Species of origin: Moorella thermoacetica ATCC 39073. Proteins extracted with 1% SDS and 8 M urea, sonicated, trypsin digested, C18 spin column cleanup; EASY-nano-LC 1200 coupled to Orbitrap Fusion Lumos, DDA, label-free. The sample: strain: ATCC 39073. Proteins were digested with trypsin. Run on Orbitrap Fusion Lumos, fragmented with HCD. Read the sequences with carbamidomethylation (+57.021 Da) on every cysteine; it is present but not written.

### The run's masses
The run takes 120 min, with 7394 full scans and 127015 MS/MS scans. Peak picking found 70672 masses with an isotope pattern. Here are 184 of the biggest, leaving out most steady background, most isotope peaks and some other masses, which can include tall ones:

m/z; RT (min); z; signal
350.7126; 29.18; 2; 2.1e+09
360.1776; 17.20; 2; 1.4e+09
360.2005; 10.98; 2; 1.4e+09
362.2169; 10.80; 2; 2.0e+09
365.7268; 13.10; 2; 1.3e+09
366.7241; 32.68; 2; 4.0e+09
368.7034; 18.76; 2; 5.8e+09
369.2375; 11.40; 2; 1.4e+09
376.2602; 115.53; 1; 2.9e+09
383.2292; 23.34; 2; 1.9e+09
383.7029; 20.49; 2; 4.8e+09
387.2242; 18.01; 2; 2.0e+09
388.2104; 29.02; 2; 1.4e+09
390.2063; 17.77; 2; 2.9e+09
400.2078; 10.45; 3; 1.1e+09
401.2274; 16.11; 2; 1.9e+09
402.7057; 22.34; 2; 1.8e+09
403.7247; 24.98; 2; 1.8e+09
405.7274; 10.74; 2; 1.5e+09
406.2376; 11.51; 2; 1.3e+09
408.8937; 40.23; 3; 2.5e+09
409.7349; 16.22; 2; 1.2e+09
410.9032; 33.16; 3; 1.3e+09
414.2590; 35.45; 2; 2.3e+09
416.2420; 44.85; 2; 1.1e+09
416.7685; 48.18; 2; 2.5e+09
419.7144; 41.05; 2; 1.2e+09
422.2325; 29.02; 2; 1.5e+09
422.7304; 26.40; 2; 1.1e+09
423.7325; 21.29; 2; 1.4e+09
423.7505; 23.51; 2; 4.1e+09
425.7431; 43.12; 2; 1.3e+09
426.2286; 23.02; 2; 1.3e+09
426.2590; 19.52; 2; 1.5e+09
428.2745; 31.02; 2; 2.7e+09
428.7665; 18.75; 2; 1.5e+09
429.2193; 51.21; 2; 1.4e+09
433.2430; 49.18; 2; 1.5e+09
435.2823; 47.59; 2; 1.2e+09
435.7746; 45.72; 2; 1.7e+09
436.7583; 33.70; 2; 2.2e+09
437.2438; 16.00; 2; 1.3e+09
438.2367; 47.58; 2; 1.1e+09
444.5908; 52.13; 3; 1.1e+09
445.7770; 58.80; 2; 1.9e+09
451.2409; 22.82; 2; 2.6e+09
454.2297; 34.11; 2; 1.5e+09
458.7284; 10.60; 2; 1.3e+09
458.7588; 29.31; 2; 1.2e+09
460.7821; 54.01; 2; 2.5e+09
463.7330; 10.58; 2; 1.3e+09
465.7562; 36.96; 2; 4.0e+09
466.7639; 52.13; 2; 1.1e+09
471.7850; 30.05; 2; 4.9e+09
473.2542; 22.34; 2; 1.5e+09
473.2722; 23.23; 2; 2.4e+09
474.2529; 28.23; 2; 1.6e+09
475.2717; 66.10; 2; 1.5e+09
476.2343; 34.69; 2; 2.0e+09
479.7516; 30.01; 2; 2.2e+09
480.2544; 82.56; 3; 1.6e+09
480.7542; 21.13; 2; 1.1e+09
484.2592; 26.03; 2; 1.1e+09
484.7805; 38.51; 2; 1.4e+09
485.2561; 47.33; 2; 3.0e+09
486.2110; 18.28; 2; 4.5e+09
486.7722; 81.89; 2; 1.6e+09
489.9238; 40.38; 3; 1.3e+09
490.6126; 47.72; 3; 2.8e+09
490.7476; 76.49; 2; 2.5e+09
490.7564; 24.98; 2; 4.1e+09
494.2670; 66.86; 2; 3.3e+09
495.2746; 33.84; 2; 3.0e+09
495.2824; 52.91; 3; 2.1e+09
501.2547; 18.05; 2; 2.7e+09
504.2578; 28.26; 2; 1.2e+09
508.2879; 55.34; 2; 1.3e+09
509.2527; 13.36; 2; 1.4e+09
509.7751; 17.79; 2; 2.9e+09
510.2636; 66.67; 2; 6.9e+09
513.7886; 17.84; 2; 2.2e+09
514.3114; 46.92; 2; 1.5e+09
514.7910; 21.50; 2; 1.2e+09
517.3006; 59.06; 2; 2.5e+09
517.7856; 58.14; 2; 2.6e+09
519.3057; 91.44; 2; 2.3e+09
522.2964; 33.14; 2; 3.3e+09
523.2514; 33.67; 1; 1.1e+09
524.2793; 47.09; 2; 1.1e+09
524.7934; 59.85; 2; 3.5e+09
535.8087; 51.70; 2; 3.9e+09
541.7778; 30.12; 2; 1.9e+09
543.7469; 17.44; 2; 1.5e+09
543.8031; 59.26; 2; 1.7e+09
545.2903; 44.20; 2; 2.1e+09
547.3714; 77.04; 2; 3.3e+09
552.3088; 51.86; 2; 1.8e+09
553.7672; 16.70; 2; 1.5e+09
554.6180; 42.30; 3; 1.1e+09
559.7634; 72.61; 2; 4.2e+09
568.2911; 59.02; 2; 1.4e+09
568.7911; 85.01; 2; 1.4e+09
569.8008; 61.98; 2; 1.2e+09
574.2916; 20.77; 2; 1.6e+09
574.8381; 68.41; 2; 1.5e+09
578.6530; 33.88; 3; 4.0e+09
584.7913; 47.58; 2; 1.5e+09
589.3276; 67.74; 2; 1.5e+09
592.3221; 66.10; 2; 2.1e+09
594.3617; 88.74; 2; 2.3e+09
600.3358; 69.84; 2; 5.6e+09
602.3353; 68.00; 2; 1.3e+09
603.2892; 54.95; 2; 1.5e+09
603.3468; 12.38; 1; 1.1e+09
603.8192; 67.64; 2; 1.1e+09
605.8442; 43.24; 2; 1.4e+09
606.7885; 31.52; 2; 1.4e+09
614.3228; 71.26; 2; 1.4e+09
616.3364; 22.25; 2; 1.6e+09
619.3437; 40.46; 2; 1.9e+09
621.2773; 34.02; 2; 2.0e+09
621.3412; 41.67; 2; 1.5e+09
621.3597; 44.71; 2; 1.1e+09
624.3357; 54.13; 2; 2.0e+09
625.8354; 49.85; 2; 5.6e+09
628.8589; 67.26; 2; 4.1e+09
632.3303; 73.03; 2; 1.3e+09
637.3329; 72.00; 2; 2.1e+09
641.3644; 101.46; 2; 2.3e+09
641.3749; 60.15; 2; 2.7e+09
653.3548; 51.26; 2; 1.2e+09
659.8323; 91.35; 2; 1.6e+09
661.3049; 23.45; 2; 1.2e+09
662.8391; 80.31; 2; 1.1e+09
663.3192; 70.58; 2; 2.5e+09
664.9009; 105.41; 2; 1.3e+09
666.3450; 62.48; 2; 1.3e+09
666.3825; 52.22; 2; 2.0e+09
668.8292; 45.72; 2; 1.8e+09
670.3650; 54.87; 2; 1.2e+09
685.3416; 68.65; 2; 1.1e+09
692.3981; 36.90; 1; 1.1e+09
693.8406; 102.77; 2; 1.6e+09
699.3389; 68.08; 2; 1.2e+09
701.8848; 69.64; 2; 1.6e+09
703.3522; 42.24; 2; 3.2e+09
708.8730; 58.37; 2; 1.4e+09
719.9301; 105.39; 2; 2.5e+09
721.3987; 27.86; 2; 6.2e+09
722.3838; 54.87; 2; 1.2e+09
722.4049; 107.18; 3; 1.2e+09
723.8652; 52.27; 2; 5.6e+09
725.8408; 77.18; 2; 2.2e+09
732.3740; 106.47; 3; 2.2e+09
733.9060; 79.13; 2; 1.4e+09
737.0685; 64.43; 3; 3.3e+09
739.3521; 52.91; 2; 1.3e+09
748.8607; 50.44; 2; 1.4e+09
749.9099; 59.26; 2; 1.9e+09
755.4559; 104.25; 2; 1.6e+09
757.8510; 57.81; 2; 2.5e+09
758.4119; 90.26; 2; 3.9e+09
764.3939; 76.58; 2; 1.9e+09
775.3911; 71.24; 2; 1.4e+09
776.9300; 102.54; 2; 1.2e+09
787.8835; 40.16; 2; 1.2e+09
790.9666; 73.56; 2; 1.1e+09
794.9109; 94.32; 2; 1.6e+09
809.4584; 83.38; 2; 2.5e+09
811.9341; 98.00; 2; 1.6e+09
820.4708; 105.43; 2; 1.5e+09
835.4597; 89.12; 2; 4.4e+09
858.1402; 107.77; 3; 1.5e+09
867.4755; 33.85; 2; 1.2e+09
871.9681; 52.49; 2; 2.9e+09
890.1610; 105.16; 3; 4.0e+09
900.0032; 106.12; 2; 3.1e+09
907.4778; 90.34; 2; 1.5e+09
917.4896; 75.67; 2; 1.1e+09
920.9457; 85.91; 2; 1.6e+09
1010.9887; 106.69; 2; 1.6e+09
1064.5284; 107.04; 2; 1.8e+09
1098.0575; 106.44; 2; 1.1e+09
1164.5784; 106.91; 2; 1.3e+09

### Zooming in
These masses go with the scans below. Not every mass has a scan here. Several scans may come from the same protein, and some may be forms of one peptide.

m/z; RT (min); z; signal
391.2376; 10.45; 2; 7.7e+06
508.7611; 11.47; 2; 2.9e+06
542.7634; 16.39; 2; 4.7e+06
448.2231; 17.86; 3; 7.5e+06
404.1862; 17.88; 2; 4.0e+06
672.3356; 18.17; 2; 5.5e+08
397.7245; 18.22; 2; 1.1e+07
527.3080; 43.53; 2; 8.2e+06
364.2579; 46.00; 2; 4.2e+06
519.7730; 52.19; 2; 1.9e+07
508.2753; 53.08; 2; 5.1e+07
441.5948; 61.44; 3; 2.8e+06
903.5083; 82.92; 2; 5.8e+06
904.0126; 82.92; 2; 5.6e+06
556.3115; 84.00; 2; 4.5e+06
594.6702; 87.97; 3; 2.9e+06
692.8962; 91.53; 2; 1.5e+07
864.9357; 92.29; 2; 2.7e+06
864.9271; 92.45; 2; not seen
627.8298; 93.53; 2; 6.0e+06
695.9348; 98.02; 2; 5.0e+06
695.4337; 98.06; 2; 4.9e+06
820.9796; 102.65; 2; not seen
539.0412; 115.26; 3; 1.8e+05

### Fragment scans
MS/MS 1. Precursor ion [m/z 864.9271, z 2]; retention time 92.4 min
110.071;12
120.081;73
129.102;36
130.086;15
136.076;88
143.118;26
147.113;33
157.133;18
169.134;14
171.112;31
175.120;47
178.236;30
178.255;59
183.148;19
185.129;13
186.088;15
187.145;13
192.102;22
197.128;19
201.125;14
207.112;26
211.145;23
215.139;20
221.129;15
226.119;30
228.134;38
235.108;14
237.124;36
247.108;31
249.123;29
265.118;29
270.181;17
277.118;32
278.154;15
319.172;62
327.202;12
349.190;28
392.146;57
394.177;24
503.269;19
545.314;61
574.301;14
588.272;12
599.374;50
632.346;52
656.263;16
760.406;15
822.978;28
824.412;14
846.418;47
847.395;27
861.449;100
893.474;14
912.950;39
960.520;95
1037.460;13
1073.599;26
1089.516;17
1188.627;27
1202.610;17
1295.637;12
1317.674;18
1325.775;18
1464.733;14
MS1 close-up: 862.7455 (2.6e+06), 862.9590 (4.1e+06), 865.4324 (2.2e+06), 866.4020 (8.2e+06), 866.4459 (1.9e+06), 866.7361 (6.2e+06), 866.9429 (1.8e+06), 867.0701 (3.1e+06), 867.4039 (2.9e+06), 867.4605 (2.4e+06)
Rank 1: YTFEDIVTQSPVMAK
How sure: 99%
Other possibilities: -
From: Sigma54 specific transcriptional regulator with PAS sensor, Fis family (Moth_0725, Q2RKJ6)
Assigned peaks: imm F at 120.081, y1-H2O at 129.102, y1-NH3 at 130.086, imm Y at 136.076, y1 at 147.113, PV-CO internal at 169.134, PV internal at 197.128, y2-NH3 at 201.125, TF-CO internal at 221.129, a2 at 237.124, b2-H2O at 247.108, TF internal at 249.123, b2 at 265.118, FE internal at 277.118, y3 at 349.190, FED internal at 392.146, b3-H2O at 394.177, y5 at 545.314, y6 at 632.346, b5 at 656.263, y7 at 760.406, y8 at 861.449, y9 at 960.520, y10 at 1073.599, y11 at 1188.627, y12 at 1317.674, y13 at 1464.733

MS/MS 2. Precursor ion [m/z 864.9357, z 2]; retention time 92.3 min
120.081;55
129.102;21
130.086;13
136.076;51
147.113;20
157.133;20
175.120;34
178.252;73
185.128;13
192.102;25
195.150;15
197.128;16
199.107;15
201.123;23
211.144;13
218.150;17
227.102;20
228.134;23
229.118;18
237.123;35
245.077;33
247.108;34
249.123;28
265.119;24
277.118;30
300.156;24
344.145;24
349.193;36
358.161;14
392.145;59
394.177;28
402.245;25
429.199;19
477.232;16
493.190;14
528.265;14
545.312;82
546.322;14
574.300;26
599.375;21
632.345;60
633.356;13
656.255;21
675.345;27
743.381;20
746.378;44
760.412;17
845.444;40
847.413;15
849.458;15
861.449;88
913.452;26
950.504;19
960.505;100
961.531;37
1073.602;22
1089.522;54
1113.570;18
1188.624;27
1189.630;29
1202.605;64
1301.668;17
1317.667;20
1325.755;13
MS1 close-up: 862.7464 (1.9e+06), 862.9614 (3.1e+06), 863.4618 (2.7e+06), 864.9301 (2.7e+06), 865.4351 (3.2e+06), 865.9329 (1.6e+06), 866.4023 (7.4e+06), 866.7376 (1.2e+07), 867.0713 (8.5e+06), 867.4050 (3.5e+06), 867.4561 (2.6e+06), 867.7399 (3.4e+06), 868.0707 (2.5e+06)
The same precursor as scan 1 and at about the same time. The peaks in common include that scan's y5, y6, y7, y8, y9, y10, y11 and y12.
Rank 1: YTFEDIVTQSPVMAK
How sure: 90%
Other possibilities: -
From: Sigma54 specific transcriptional regulator with PAS sensor, Fis family (Moth_0725, Q2RKJ6)
Assigned peaks: imm F at 120.081, y1-H2O at 129.102, y1-NH3 at 130.086, imm Y at 136.076, y1 at 147.113, PV internal at 197.128, y2-NH3 at 201.123, y2 at 218.150, DI internal at 229.118, a2 at 237.123, ED internal at 245.077, b2-H2O at 247.108, TF internal at 249.123, b2 at 265.119, FE internal at 277.118, y3 at 349.193, EDI internal at 358.161, FED internal at 392.145, b3-H2O at 394.177, TFED internal at 493.190, y5 at 545.312, y6 at 632.345, b5 at 656.255, y7-NH3 at 743.381, y7 at 760.412, y8 at 861.449, y9 at 960.505, y10 at 1073.602, y11 at 1188.624, y11 M+1 at 1189.630, y12 at 1317.667

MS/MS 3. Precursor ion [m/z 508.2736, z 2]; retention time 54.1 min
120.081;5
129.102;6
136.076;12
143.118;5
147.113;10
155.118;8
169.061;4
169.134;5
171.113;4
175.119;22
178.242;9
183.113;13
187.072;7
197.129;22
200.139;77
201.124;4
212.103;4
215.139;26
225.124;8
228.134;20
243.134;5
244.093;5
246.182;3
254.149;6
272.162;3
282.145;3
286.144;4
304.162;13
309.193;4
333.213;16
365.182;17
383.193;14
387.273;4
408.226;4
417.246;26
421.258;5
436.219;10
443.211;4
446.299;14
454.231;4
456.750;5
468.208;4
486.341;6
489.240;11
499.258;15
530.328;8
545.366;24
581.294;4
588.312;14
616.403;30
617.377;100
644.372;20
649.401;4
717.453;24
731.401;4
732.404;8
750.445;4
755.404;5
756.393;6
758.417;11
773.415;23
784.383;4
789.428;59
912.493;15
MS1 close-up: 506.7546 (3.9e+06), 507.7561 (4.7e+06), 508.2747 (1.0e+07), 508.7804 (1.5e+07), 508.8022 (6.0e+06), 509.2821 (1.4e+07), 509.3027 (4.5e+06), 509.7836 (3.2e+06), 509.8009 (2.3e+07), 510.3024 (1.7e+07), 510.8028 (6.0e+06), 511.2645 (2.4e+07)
Rank 1: ELENILER
How sure: 99%
Other possibilities: -
From: Sigma54 specific transcriptional regulator with PAS sensor, Fis family (Moth_0725, Q2RKJ6)
Assigned peaks: y1 at 175.119, a2 at 215.139, b2-H2O at 225.124, b2 at 243.134, y2 at 304.162, y3 at 417.246, b4-H2O at 468.208, y4 at 530.328, b5-H2O at 581.294, y5 at 644.372, y6-H2O at 755.404, y6-NH3 at 756.393, y6 at 773.415
Apparently also in the isolation window: EGLTAVISVK, 2+, precursor 508.80. Ions: y1 at 147.113, b2 at 187.072, y2 at 246.182, y3 at 333.213, y4 at 446.299, y5 at 545.366, y6 at 616.403, y7 at 717.453

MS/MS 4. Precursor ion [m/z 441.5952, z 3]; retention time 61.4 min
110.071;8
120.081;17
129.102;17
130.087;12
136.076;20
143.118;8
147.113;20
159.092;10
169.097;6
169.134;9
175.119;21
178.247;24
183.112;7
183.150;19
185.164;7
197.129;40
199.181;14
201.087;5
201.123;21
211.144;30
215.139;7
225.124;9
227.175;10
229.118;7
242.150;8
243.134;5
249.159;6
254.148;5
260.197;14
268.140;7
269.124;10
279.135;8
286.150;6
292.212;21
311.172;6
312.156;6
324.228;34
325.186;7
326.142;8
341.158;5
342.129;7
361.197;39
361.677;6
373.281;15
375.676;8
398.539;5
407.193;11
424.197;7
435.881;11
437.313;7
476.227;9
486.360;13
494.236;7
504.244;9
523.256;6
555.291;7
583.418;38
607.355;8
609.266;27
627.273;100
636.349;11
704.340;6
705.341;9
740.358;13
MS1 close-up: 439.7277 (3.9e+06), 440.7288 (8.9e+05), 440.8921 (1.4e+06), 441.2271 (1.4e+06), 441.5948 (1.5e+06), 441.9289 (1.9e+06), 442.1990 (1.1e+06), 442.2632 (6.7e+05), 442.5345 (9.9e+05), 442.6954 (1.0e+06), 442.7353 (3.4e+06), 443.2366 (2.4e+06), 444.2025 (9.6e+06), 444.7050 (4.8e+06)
Rank 1: ERPEDLPLLIK
How sure: 99%
Other possibilities: -
From: Sigma54 specific transcriptional regulator with PAS sensor, Fis family (Moth_0725, Q2RKJ6)
Assigned peaks: y1-H2O at 129.102, y1-NH3 at 130.087, y1 at 147.113, y2 at 260.197, b2-H2O at 268.140, b2-NH3 at 269.124, b2 at 286.150, y5++ at 292.212, LPL internal at 324.228, PED internal at 342.129, b6-H2O++ at 361.677, y3 at 373.281, LPLL internal at 437.313, y4 at 486.360, b4-H2O at 494.236, y5 at 583.418, b5-H2O at 609.266, b5 at 627.273, b6 at 740.358

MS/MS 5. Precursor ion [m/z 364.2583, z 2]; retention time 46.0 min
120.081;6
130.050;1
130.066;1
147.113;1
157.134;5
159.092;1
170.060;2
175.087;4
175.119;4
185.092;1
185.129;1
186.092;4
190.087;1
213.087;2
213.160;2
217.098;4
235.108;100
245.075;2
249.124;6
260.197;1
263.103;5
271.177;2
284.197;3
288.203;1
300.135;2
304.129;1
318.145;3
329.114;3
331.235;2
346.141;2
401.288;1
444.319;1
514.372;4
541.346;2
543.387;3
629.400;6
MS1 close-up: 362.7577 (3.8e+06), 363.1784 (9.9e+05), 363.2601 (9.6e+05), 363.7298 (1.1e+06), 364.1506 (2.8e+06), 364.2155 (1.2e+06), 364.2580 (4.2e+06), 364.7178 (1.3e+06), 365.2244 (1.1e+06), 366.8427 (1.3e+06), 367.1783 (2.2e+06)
Rank 1: AIVLALK
How sure: 90%
Other possibilities: -
From: DNA replication and repair protein RecF (recF, Q2RMJ4)
Assigned peaks: y1 at 147.113, a2 at 157.134, b2 at 185.129, y2 at 260.197, b3 at 284.197, y3 at 331.235, y4 at 444.319, y5 at 543.387

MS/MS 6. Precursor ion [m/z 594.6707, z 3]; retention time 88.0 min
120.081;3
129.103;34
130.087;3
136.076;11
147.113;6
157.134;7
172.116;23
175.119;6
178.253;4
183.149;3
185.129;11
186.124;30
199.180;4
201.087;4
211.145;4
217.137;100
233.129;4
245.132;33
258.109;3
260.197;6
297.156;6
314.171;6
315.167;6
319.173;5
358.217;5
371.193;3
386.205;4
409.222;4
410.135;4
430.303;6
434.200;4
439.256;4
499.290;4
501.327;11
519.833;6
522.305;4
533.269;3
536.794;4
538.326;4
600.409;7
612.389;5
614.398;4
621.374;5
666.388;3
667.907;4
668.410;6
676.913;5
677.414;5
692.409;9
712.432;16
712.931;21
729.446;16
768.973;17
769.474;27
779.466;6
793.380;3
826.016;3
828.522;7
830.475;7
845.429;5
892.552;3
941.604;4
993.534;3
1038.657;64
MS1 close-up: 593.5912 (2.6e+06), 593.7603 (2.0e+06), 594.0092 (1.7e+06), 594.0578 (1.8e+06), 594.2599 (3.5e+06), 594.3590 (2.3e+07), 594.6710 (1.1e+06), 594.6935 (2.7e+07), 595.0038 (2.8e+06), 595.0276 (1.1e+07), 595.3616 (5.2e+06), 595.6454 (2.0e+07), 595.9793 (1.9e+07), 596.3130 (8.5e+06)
Rank 1: SHLALVAPYTDLAALAR
How sure: 90%
Other possibilities: -
From: Sigma54 specific transcriptional regulator with PAS sensor, Fis family (Moth_0725, Q2RKJ6)
Assigned peaks: imm Y at 136.076, y1 at 175.119, b4 at 409.222, b5 at 522.305, y10-H2O++ at 536.794, y6 at 614.398, b6 at 621.374, b7 at 692.409, y8 at 830.475, y9 at 993.534
Apparently also in the isolation window: MIIAEGKPLVEVAGLIK, 3+, precursor 594.36. Ions: y1 at 147.113, b2 at 245.132, y2 at 260.197, b3 at 358.217, y4 at 430.303, y6 at 600.409, y8 at 828.522, y9 at 941.604, y10 at 1038.657

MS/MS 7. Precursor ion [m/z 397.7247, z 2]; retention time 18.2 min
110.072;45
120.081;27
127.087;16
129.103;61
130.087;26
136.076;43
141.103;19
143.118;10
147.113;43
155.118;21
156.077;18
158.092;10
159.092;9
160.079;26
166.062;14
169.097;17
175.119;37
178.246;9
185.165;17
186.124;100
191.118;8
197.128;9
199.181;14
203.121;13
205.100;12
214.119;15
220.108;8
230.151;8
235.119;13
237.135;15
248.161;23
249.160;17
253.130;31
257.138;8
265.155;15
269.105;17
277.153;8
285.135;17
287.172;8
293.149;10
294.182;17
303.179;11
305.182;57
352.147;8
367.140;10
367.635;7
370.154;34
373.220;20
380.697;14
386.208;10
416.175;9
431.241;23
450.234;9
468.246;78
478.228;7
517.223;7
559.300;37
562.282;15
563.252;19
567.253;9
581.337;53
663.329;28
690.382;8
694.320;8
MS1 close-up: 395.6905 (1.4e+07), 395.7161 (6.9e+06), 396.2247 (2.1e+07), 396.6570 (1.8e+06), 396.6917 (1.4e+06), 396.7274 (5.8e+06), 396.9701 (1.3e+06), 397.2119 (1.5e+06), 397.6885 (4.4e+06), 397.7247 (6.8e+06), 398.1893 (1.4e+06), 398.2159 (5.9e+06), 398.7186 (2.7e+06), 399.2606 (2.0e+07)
Rank 1: NVIYGTK
How sure: 85%
Other possibilities: -
From: Sigma54 specific transcriptional regulator with PAS sensor, Fis family (Moth_0725, Q2RKJ6)
Assigned peaks: y1-H2O at 129.103, y1-NH3 at 130.087, imm Y at 136.076, y1 at 147.113, a2 at 186.124, b2 at 214.119, y2-H2O at 230.151, y2 at 248.161, y3-H2O at 287.172, y3 at 305.182, y4-H2O at 450.234, y4 at 468.246, y5 at 581.337

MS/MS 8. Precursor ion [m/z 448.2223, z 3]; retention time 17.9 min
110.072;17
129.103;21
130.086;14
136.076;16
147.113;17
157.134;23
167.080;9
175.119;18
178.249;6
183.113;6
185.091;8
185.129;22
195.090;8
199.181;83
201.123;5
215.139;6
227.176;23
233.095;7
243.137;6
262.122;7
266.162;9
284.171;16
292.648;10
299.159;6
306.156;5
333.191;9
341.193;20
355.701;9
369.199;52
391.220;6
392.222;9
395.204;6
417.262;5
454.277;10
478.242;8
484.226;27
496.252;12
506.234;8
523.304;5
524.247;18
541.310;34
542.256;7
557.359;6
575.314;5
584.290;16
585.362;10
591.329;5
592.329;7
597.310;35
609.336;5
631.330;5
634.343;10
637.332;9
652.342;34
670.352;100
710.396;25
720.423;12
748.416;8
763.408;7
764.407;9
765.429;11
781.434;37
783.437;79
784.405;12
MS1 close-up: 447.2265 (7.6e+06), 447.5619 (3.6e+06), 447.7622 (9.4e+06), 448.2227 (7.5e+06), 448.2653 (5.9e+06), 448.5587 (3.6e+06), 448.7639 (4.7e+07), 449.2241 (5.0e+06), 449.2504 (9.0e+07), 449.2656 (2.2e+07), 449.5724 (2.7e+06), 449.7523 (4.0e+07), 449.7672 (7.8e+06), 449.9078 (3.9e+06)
Rank 1: EMVAQSIHNASR
How sure: 90%
Other possibilities: -
From: Sigma54 specific transcriptional regulator with PAS sensor, Fis family (Moth_0725, Q2RKJ6)
Assigned peaks: imm H at 110.072, y1 at 175.119, a2 at 233.095, y5++ at 292.648, y3 at 333.191, y5 at 584.290, y7 at 784.405
Apparently also in the isolation window: ILESLGHK, 2+, precursor 448.76. Ions: y1 at 147.113, b2 at 227.176, y2 at 284.171, y3 at 341.193, y4 at 454.277, y5 at 541.310, y6 at 670.352, y7 at 783.437

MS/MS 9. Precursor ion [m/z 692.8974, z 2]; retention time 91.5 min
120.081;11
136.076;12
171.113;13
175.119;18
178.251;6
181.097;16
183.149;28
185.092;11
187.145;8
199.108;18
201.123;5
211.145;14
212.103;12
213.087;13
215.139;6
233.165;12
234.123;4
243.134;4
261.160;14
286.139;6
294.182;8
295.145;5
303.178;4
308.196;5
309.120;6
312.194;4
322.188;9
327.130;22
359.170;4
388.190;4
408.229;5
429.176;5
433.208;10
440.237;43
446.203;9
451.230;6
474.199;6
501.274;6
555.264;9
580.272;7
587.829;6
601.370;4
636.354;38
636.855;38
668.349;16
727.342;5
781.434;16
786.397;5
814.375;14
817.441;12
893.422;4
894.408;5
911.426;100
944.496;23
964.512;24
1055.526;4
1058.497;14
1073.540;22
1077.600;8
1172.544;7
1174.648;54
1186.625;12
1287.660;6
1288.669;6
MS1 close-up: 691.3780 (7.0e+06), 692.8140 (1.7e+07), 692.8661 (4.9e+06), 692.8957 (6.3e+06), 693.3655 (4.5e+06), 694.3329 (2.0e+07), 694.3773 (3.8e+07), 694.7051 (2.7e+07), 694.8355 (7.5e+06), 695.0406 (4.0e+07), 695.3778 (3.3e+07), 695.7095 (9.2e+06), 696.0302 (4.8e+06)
Rank 1: LPPIFSEEIIAR
How sure: 99%
Other possibilities: -
From: Sigma54 specific transcriptional regulator with PAS sensor, Fis family (Moth_0725, Q2RKJ6)
Assigned peaks: imm F at 120.081, y1 at 175.119, a2 at 183.149, b2 at 211.145, b3 at 308.196, y10++ at 587.829, y5 at 601.370, y11++ at 636.354, y11++ M+1 at 636.855, y7 at 817.441, y8 at 964.512, y9 at 1077.600, y10 at 1174.648
Apparently also in the isolation window: DPNFPSFEEFR, 2+, precursor 692.81. Ions: b2 at 213.087, y2 at 322.188, b3 at 327.130, y3 at 451.230, b4 at 474.199, y4 at 580.272, y5 at 727.342, y6 at 814.375, y7 at 911.426, y8 at 1058.497, y9 at 1172.544

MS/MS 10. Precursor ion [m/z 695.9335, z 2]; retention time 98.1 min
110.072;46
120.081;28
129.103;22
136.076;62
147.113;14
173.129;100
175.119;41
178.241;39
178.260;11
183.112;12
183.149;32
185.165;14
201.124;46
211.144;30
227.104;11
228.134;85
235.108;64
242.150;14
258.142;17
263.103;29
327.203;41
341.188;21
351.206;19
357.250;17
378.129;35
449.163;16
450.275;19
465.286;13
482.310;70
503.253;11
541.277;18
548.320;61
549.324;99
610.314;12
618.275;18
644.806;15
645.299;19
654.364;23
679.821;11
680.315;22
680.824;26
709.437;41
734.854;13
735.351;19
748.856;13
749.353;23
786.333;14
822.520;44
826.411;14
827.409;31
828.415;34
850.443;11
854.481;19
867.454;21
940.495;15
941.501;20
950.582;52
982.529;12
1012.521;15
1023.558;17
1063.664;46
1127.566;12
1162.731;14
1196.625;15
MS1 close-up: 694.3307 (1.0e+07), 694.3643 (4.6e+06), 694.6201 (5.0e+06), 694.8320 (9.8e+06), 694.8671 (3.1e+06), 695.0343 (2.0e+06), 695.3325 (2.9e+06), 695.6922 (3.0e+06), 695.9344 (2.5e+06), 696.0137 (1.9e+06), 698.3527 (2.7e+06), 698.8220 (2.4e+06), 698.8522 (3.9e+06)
Rank 1: LNVLQINLPPLR with an M+1 precursor
How sure: 99%
Other possibilities: -
From: Sigma54 specific transcriptional regulator with PAS sensor, Fis family (Moth_0725, Q2RKJ6)
Assigned peaks: y1 at 175.119, b2 at 228.134, b3 at 327.203, y4-NH3 at 465.286, y4 at 482.310, y6 at 709.437, y7 at 822.520, y8 at 950.582, y9 at 1063.664, y10 at 1162.731

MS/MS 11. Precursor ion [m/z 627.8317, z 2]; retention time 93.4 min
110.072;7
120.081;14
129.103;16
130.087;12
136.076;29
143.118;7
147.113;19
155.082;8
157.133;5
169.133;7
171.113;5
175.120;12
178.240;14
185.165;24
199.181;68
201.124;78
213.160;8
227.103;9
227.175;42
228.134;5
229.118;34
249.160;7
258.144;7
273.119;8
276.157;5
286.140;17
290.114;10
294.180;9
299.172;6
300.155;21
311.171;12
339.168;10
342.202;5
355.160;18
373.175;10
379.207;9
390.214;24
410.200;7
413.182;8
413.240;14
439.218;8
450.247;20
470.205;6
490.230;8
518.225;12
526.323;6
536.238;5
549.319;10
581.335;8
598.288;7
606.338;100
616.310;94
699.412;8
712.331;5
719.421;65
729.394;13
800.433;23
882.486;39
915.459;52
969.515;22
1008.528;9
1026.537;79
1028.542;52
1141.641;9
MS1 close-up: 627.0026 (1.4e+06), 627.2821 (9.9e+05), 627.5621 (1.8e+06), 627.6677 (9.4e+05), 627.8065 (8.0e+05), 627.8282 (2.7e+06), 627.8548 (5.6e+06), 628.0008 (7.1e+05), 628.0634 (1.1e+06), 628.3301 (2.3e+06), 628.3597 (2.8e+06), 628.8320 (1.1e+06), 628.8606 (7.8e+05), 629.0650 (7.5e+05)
Rank 1: DLGSYIGVAGFR
How sure: 90%
Other possibilities: -
From: Sigma54 specific transcriptional regulator with PAS sensor, Fis family (Moth_0725, Q2RKJ6)
Assigned peaks: imm F at 120.081, imm Y at 136.076, LG-CO internal at 143.118, LG internal at 171.113, y1 at 175.120, a2 at 201.124, GVA internal at 228.134, b2 at 229.118, a3 at 258.144, b3 at 286.140, b4-H2O at 355.160, b4 at 373.175, y3 at 379.207, y4 at 450.247, b5-H2O at 518.225, b5 at 536.238, y5 at 549.319, y6 at 606.338, y7 at 719.421, y8 at 882.486, b10-H2O at 915.459, y9 at 969.515, y10-H2O at 1008.528, y10 at 1026.537
Apparently also in the isolation window: ILIDALPEWGK, 2+, precursor 627.86. Ions: y1 at 147.113, b2 at 227.175, y3 at 390.214, b5 at 526.323, y5 at 616.310, y6 at 729.394, y7 at 800.433, y9 at 1028.542

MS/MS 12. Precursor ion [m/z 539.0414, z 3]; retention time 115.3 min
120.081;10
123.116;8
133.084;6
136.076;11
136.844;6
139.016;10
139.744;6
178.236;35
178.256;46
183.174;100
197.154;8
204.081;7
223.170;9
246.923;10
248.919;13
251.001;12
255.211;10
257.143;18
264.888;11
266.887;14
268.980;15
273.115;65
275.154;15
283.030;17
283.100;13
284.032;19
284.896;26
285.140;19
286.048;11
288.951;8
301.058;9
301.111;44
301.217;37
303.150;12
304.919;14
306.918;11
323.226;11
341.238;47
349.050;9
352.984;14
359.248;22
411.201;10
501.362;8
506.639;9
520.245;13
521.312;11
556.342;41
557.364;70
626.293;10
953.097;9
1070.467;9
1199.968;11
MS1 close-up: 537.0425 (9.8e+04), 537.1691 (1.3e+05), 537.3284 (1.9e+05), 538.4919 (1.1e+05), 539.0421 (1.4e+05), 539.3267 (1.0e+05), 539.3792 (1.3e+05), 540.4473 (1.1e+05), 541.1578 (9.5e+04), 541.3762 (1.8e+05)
Rank 1: no reliable match

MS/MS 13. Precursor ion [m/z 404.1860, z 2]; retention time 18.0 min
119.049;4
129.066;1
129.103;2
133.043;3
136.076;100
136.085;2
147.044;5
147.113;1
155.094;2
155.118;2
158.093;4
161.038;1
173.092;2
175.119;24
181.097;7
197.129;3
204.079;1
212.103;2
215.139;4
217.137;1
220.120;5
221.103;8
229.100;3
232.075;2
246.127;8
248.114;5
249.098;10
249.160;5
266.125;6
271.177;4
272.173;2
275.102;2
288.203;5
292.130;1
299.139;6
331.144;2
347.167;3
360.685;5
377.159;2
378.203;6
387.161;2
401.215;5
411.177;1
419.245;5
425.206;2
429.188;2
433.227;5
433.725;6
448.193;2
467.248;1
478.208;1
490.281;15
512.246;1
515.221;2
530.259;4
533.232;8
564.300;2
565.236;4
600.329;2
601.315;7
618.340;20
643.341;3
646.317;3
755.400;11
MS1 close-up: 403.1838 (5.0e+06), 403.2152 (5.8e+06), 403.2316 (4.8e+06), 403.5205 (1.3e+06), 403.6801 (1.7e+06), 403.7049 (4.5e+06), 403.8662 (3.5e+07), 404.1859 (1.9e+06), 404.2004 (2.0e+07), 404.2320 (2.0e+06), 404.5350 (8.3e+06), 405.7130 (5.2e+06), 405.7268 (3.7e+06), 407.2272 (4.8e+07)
Rank 1: EISMGDR
How sure: 80%
Other possibilities: -
From: DNA replication and repair protein RecF (recF, Q2RMJ4), if the peptide is right
Assigned peaks: y1-NH3 at 158.093, y1 at 175.119, a2 at 215.139, y3 at 347.167, y4 at 478.208, y5 at 565.236

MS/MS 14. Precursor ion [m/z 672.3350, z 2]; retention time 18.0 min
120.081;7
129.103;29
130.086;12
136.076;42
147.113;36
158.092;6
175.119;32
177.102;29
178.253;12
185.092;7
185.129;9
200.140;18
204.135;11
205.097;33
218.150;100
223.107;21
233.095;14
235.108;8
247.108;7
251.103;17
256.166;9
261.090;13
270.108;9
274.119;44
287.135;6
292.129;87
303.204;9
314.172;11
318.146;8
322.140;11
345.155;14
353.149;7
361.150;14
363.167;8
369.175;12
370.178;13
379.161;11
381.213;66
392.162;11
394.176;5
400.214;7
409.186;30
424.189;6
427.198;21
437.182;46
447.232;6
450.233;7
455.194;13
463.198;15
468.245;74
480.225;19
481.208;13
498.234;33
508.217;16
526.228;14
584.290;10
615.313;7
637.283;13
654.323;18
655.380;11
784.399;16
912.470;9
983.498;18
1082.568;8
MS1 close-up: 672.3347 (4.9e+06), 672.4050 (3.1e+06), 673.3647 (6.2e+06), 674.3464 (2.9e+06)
Rank 1: EMVAQSIHNASR with an M+1 precursor
How sure: 80%
Other possibilities: -
From: Sigma54 specific transcriptional regulator with PAS sensor, Fis family (Moth_0725, Q2RKJ6), if the peptide is right
Assigned peaks: y1-NH3 at 158.092, y1 at 175.119, a2 at 233.095, b2 at 261.090, y4 at 447.232, y5 at 584.290, y7 at 784.399, y8 at 912.470, y9 at 983.498, y10 at 1082.568

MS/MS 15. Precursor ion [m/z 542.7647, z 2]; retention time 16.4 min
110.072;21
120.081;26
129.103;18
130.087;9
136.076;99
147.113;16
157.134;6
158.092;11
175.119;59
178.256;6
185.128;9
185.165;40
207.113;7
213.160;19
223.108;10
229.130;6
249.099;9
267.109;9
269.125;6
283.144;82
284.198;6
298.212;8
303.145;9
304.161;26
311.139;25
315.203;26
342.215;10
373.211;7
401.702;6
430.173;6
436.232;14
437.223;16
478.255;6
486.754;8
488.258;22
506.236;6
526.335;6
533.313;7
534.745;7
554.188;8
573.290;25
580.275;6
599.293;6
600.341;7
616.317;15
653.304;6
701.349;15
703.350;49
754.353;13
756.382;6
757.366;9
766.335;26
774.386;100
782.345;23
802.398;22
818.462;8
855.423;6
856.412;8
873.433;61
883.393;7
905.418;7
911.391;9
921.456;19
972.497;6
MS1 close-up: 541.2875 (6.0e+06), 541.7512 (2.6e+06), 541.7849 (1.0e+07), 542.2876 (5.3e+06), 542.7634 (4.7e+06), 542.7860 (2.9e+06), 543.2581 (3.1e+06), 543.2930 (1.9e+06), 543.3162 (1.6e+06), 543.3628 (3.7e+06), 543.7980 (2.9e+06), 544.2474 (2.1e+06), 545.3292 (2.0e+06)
Rank 1: YFASQGQQR
How sure: 99%
Other possibilities: -
From: DNA replication and repair protein RecF (recF, Q2RMJ4)
Assigned peaks: imm F at 120.081, imm Y at 136.076, y1-NH3 at 158.092, y1 at 175.119, a2 at 283.144, b2 at 311.139, y4 at 488.258, y5-NH3 at 599.293, y5 at 616.317, y6 at 703.350, a7 at 754.353, y7-H2O at 756.382, y7-NH3 at 757.366, y7 at 774.386, b7 at 782.345, y8 at 921.456

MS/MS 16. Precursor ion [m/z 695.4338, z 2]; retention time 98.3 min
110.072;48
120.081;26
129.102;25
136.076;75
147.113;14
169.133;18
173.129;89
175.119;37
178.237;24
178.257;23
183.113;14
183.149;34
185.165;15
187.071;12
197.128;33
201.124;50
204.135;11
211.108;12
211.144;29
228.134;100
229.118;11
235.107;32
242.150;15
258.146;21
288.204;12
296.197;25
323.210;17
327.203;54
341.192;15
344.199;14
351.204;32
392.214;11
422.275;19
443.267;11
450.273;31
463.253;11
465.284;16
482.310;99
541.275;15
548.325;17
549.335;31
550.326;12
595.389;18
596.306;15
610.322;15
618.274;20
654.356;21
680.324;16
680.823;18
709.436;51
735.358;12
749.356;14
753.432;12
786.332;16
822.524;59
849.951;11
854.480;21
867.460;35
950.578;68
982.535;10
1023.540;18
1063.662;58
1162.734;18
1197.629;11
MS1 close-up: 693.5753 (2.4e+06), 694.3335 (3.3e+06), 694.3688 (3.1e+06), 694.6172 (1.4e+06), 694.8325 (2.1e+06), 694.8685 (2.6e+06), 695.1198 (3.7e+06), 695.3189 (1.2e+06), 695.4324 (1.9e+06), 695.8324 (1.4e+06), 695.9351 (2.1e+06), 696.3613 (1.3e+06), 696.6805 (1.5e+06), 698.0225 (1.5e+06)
Rank 1: LNVLQINLPPLR
How sure: 99%
Other possibilities: -
From: Sigma54 specific transcriptional regulator with PAS sensor, Fis family (Moth_0725, Q2RKJ6)
Assigned peaks: y1 at 175.119, b2-NH3 at 211.108, b2 at 228.134, y2 at 288.204, b3 at 327.203, b4-H2O at 422.275, y4-NH3 at 465.284, y4 at 482.310, y5 at 595.389, y6 at 709.436, y7 at 822.524, y8 at 950.578, y9 at 1063.662, y10 at 1162.734

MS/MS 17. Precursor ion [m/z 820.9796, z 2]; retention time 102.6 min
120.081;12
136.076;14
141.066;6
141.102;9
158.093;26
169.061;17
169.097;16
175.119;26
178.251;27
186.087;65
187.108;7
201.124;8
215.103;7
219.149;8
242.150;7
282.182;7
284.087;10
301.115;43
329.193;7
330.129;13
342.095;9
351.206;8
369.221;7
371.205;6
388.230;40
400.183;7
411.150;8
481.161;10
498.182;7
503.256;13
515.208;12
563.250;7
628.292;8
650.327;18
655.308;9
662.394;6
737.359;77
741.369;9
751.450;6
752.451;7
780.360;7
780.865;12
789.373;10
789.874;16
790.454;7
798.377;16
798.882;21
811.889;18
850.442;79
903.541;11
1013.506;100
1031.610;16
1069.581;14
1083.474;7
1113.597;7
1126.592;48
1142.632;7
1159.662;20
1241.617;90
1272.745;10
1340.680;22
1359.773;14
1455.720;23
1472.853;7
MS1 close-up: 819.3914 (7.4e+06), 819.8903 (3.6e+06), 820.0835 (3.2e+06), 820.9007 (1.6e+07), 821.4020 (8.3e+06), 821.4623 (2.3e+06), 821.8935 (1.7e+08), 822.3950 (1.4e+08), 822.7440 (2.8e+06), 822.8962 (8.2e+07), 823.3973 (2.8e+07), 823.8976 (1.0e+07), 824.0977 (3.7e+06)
Rank 1: PALSLQQLQLINFR
How sure: 99%
Other possibilities: -
From: DNA replication and repair protein RecF (recF, Q2RMJ4)
Assigned peaks: imm F at 120.081, a2 at 141.102, y1-NH3 at 158.093, b2 at 169.097, y1 at 175.119, b3 at 282.182, b4-H2O at 351.206, b4 at 369.221, y5 at 662.394, y6 at 790.454, y7 at 903.541, y8 at 1031.610, y9-NH3 at 1142.632, y9 at 1159.662, y10 at 1272.745, y11 at 1359.773, y12 at 1472.853
Apparently also in the isolation window: NADVDLYISFDNVR, 2+, precursor 820.90. Ions: b2 at 186.087, b3 at 301.115, y3 at 388.230, b4 at 400.183, y4 at 503.256, b5 at 515.208, b6 at 628.292, y5 at 650.327, y6 at 737.359, y7 at 850.442, y8 at 1013.506, y9 at 1126.592, y10 at 1241.617, y11 at 1340.680, y12 at 1455.720

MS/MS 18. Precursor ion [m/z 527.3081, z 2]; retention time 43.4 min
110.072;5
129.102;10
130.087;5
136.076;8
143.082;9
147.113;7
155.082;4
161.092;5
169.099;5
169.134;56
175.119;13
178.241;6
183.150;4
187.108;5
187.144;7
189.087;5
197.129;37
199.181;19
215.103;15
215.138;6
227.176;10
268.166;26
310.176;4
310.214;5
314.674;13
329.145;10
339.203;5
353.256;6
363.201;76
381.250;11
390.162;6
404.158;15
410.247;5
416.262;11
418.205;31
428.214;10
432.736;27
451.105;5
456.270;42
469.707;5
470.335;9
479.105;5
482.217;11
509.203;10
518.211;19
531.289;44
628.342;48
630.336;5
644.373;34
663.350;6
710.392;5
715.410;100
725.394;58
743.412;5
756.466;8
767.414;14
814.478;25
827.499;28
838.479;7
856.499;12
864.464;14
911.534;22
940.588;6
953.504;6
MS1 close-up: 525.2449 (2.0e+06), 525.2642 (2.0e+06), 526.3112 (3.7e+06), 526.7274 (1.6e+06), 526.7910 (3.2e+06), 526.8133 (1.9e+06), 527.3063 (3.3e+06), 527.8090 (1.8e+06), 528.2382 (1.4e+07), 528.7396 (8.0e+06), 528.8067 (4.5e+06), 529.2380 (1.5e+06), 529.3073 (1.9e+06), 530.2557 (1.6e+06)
Rank 1: AAPVAILGGER
How sure: 99%
Other possibilities: -
From: Peptidase M22, glycoprotease (Moth_2159, Q2RGJ1)
Assigned peaks: b2 at 143.082, y1 at 175.119, APV internal at 268.166, b4 at 339.203, PVAI internal at 381.250, y4 at 418.205, y9++ at 456.270, y5 at 531.289, y6 at 644.373, y7 at 715.410, y8 at 814.478, y9 at 911.534
Apparently also in the isolation window: VDLPPDAVAR, 2+, precursor 526.79. Ions: b2 at 215.103, y4 at 416.262, y6 at 628.342, y7 at 725.394, y8 at 838.479, y9 at 953.504

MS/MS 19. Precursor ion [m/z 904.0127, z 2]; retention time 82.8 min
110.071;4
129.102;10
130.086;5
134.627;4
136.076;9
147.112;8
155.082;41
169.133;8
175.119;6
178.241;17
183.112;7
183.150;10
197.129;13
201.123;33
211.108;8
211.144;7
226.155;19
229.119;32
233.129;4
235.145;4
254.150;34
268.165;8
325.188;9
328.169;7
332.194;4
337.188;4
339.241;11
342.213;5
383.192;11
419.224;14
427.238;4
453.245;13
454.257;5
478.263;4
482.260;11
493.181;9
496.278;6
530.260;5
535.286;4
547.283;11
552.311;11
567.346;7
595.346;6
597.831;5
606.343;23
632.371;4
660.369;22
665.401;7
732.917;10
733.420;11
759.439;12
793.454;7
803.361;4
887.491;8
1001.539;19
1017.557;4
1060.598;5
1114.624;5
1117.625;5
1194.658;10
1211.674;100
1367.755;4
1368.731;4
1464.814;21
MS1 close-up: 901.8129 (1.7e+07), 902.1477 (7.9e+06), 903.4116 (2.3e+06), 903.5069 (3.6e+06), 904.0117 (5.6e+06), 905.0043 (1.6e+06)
Rank 1: EVLPGVPLNQVLQSGQK with an M+1 precursor
How sure: 99%
Other possibilities: -
From: Sigma54 specific transcriptional regulator with PAS sensor, Fis family (Moth_0725, Q2RKJ6)
Assigned peaks: y1-H2O at 129.102, y1-NH3 at 130.086, y1 at 147.112, PG internal at 155.082, VP-CO internal at 169.133, LP-CO internal at 183.150, VP internal at 197.129, a2 at 201.123, b2-H2O at 211.108, LP internal at 211.144, b2 at 229.119, PGV internal at 254.150, LPG internal at 268.165, PLN internal at 325.188, y3 at 332.194, y4 at 419.224, PLNQ internal at 453.245, b5-H2O at 478.263, b5 at 496.278, y5-NH3 at 530.260, y5 at 547.283, PLNQV internal at 552.311, b6 at 595.346, y11-NH3++ at 597.831, y11++ at 606.343, y6 at 660.369, PLNQVL internal at 665.401, y14++ at 732.917, y14++ M+1 at 733.420, y7 at 759.439, y8 at 887.491, y9 at 1001.539, y10 at 1114.624, y11-NH3 at 1194.658, y11 at 1211.674, y13 at 1367.755, y14 at 1464.814

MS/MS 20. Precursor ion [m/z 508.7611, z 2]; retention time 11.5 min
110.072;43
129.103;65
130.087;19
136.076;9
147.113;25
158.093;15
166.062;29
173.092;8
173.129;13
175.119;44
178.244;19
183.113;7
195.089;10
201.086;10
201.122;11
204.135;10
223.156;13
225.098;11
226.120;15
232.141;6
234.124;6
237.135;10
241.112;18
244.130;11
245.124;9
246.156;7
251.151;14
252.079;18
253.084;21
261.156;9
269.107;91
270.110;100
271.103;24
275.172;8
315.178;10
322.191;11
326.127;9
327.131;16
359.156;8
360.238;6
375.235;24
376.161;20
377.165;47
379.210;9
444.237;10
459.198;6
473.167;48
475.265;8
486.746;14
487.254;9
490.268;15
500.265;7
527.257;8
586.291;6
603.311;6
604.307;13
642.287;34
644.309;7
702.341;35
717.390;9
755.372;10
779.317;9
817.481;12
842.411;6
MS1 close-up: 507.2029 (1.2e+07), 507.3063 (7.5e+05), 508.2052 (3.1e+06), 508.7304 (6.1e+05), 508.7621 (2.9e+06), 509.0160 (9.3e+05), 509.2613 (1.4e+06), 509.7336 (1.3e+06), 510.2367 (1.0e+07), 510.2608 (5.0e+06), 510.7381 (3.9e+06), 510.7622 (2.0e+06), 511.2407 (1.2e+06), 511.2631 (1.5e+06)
Rank 1: TGRPDDLSR
How sure: 99%
Other possibilities: -
From: Peptidase M22, glycoprotease (Moth_2159, Q2RGJ1)
Assigned peaks: y1-NH3 at 158.093, y1 at 175.119, y2-NH3 at 245.124, b3 at 315.178, y3 at 375.235, y4 at 490.268, b5 at 527.257, b6 at 642.287, y6 at 702.341, b7 at 755.372, b8 at 842.411

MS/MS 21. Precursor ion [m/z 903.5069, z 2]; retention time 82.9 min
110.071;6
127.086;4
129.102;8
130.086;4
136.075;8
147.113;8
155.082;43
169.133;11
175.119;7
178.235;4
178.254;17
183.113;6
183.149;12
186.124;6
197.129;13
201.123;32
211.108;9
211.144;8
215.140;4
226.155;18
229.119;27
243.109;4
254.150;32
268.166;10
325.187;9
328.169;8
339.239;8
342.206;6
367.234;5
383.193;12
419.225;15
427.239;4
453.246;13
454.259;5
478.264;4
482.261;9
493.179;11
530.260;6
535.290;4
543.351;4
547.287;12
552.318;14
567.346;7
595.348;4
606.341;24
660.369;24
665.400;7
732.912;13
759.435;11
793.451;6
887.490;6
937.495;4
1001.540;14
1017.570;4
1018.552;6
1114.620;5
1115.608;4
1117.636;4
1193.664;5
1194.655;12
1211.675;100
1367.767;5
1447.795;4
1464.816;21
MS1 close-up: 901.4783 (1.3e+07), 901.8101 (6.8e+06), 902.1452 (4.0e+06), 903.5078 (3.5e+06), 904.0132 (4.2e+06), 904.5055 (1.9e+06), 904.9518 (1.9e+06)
Rank 1: EVLPGVPLNQVLQSGQK
How sure: 99%
Other possibilities: -
From: Sigma54 specific transcriptional regulator with PAS sensor, Fis family (Moth_0725, Q2RKJ6)
Assigned peaks: PG-CO internal at 127.086, y1-H2O at 129.102, y1-NH3 at 130.086, y1 at 147.113, PG internal at 155.082, VP-CO internal at 169.133, LP-CO internal at 183.149, VP internal at 197.129, a2 at 201.123, b2-H2O at 211.108, LP internal at 211.144, b2 at 229.119, NQ internal at 243.109, PGV internal at 254.150, LPG internal at 268.166, PLN internal at 325.187, b3 at 342.206, VLPG internal at 367.234, y4 at 419.225, PLNQ internal at 453.246, b5-H2O at 478.264, y5-NH3 at 530.260, y5 at 547.287, PLNQV internal at 552.318, b6 at 595.348, y11++ at 606.341, y6 at 660.369, PLNQVL internal at 665.400, y14++ at 732.912, y7 at 759.435, y8 at 887.490, y9 at 1001.540, y10 at 1114.620, y11-H2O at 1193.664, y11-NH3 at 1194.655, y11 at 1211.675, y13 at 1367.767, y14-NH3 at 1447.795, y14 at 1464.816

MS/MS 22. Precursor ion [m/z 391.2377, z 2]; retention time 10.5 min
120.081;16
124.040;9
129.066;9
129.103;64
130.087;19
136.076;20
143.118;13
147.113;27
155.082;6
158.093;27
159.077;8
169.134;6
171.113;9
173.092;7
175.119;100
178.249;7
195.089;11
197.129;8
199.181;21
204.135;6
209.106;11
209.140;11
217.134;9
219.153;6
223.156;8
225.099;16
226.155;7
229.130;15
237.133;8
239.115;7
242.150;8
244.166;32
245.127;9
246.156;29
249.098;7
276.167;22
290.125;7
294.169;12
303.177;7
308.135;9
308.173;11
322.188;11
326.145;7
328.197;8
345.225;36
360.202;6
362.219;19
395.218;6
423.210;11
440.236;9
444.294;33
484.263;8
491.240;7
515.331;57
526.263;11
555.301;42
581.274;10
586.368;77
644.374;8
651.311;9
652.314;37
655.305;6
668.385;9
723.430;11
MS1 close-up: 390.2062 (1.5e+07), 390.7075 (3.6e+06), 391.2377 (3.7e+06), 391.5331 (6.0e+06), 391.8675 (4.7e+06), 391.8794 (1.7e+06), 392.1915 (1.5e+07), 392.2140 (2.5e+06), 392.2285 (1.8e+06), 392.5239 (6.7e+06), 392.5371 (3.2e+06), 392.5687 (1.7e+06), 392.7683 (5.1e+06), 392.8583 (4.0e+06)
Rank 1: IIAATHR
How sure: 75%
Other possibilities: -
From: Sigma54 specific transcriptional regulator with PAS sensor, Fis family (Moth_0725, Q2RKJ6), if the peptide is right
Assigned peaks: y1-NH3 at 158.093, y1 at 175.119, a2 at 199.181, y2-H2O at 294.169, y3-H2O at 395.218, y4 at 484.263, y5 at 555.301, y6 at 668.385
Apparently also in the isolation window: GGM[+15.9949]TSHAAVVAR, 3+, precursor 391.53. Ions: y2 at 246.156, y3 at 345.225, y4 at 444.294, y5 at 515.331, y6 at 586.368, y7 at 723.430

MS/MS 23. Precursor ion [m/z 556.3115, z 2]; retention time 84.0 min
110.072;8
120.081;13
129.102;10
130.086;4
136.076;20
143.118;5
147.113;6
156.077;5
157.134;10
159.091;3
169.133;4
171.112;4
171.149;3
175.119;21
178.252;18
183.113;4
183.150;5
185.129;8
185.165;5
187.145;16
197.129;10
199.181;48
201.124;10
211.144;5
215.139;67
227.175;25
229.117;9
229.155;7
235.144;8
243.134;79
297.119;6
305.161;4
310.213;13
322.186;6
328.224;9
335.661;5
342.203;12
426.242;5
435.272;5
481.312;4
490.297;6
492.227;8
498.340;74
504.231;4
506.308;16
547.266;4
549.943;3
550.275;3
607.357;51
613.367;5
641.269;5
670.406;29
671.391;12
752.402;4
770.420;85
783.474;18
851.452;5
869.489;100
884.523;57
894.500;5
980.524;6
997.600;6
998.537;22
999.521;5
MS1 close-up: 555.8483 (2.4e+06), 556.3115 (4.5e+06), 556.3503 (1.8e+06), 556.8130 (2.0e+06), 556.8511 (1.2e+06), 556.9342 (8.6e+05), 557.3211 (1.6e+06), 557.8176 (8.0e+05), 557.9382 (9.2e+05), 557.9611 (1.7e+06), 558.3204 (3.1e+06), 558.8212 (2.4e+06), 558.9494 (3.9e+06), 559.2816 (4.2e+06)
Rank 1: LEVYTALFR
How sure: 99%
Other possibilities: -
From: Peptidase M22, glycoprotease (Moth_2159, Q2RGJ1)
Assigned peaks: imm F at 120.081, imm Y at 136.076, AL-CO internal at 157.134, y1 at 175.119, AL internal at 185.129, EV-CO internal at 201.124, a2 at 215.139, EV internal at 229.117, b2 at 243.134, y2-NH3 at 305.161, y2 at 322.186, b3 at 342.203, y7-H2O++ at 426.242, y3 at 435.272, y4 at 506.308, y5 at 607.357, y6 at 770.420, y7 at 869.489, y8-H2O at 980.524, y8 at 998.537
Apparently also in the isolation window: ILTLGDPLLR, 2+, precursor 555.85. Ions: b2 at 227.175, b3 at 328.224, y4 at 498.340, y5 at 613.367, y7 at 783.474, y8 at 884.523, y9 at 997.600

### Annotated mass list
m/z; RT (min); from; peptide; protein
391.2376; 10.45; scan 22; IIAATHR (uncertain); Sigma54 specific transcriptional regulator with PAS sensor, Fis family (Q2RKJ6), if the peptide is right
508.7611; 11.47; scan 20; TGRPDDLSR; Peptidase M22, glycoprotease (Q2RGJ1)
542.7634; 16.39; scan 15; YFASQGQQR; recF
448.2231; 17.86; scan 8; EMVAQSIHNASR; Sigma54 specific transcriptional regulator with PAS sensor, Fis family (Q2RKJ6)
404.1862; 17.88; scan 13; EISMGDR (uncertain); recF, if the peptide is right
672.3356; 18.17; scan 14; EMVAQSIHNASR with an M+1 precursor (uncertain); Sigma54 specific transcriptional regulator with PAS sensor, Fis family (Q2RKJ6), if the peptide is right
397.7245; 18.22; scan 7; NVIYGTK; Sigma54 specific transcriptional regulator with PAS sensor, Fis family (Q2RKJ6)
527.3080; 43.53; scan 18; AAPVAILGGER; Peptidase M22, glycoprotease (Q2RGJ1)
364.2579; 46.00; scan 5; AIVLALK; recF
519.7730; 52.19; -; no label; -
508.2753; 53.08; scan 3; ELENILER; Sigma54 specific transcriptional regulator with PAS sensor, Fis family (Q2RKJ6)
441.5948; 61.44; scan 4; ERPEDLPLLIK; Sigma54 specific transcriptional regulator with PAS sensor, Fis family (Q2RKJ6)
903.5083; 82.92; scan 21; EVLPGVPLNQVLQSGQK; Sigma54 specific transcriptional regulator with PAS sensor, Fis family (Q2RKJ6)
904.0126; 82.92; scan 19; EVLPGVPLNQVLQSGQK with an M+1 precursor; Sigma54 specific transcriptional regulator with PAS sensor, Fis family (Q2RKJ6)
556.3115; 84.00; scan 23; LEVYTALFR; Peptidase M22, glycoprotease (Q2RGJ1)
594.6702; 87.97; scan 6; SHLALVAPYTDLAALAR; Sigma54 specific transcriptional regulator with PAS sensor, Fis family (Q2RKJ6)
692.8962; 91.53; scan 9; LPPIFSEEIIAR; Sigma54 specific transcriptional regulator with PAS sensor, Fis family (Q2RKJ6)
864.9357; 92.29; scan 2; YTFEDIVTQSPVMAK; Sigma54 specific transcriptional regulator with PAS sensor, Fis family (Q2RKJ6)
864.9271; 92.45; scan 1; YTFEDIVTQSPVMAK; Sigma54 specific transcriptional regulator with PAS sensor, Fis family (Q2RKJ6)
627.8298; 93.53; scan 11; DLGSYIGVAGFR; Sigma54 specific transcriptional regulator with PAS sensor, Fis family (Q2RKJ6)
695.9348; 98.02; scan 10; LNVLQINLPPLR with an M+1 precursor; Sigma54 specific transcriptional regulator with PAS sensor, Fis family (Q2RKJ6)
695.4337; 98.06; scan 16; LNVLQINLPPLR; Sigma54 specific transcriptional regulator with PAS sensor, Fis family (Q2RKJ6)
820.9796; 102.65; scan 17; PALSLQQLQLINFR; recF
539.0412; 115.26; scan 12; no label; -

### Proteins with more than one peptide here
- Scans 1, 2, 3, 4, 6, 7, 8, 9, 10, 11, 16, 19 and 21: 10 peptides of Sigma54 specific transcriptional regulator with PAS sensor, Fis family (Moth_0725, Q2RKJ6). These scans cover residues 2-18, 90-108, 240-256, 315-329, 355-366, 482-504, 517-528 and 540-547 of its 636 residues. Scans 14 and 22 may belong here too.
- Scans 5, 15 and 17: 3 peptides of DNA replication and repair protein RecF (recF, Q2RMJ4). These scans cover residues 2-15 and 272-287 of its 370 residues. Scan 13 may belong here too.
- Scans 18, 20 and 23: 3 peptides of Peptidase M22, glycoprotease (Moth_2159, Q2RGJ1). These scans cover residues 119-127, 191-201 and 204-212 of its 228 residues.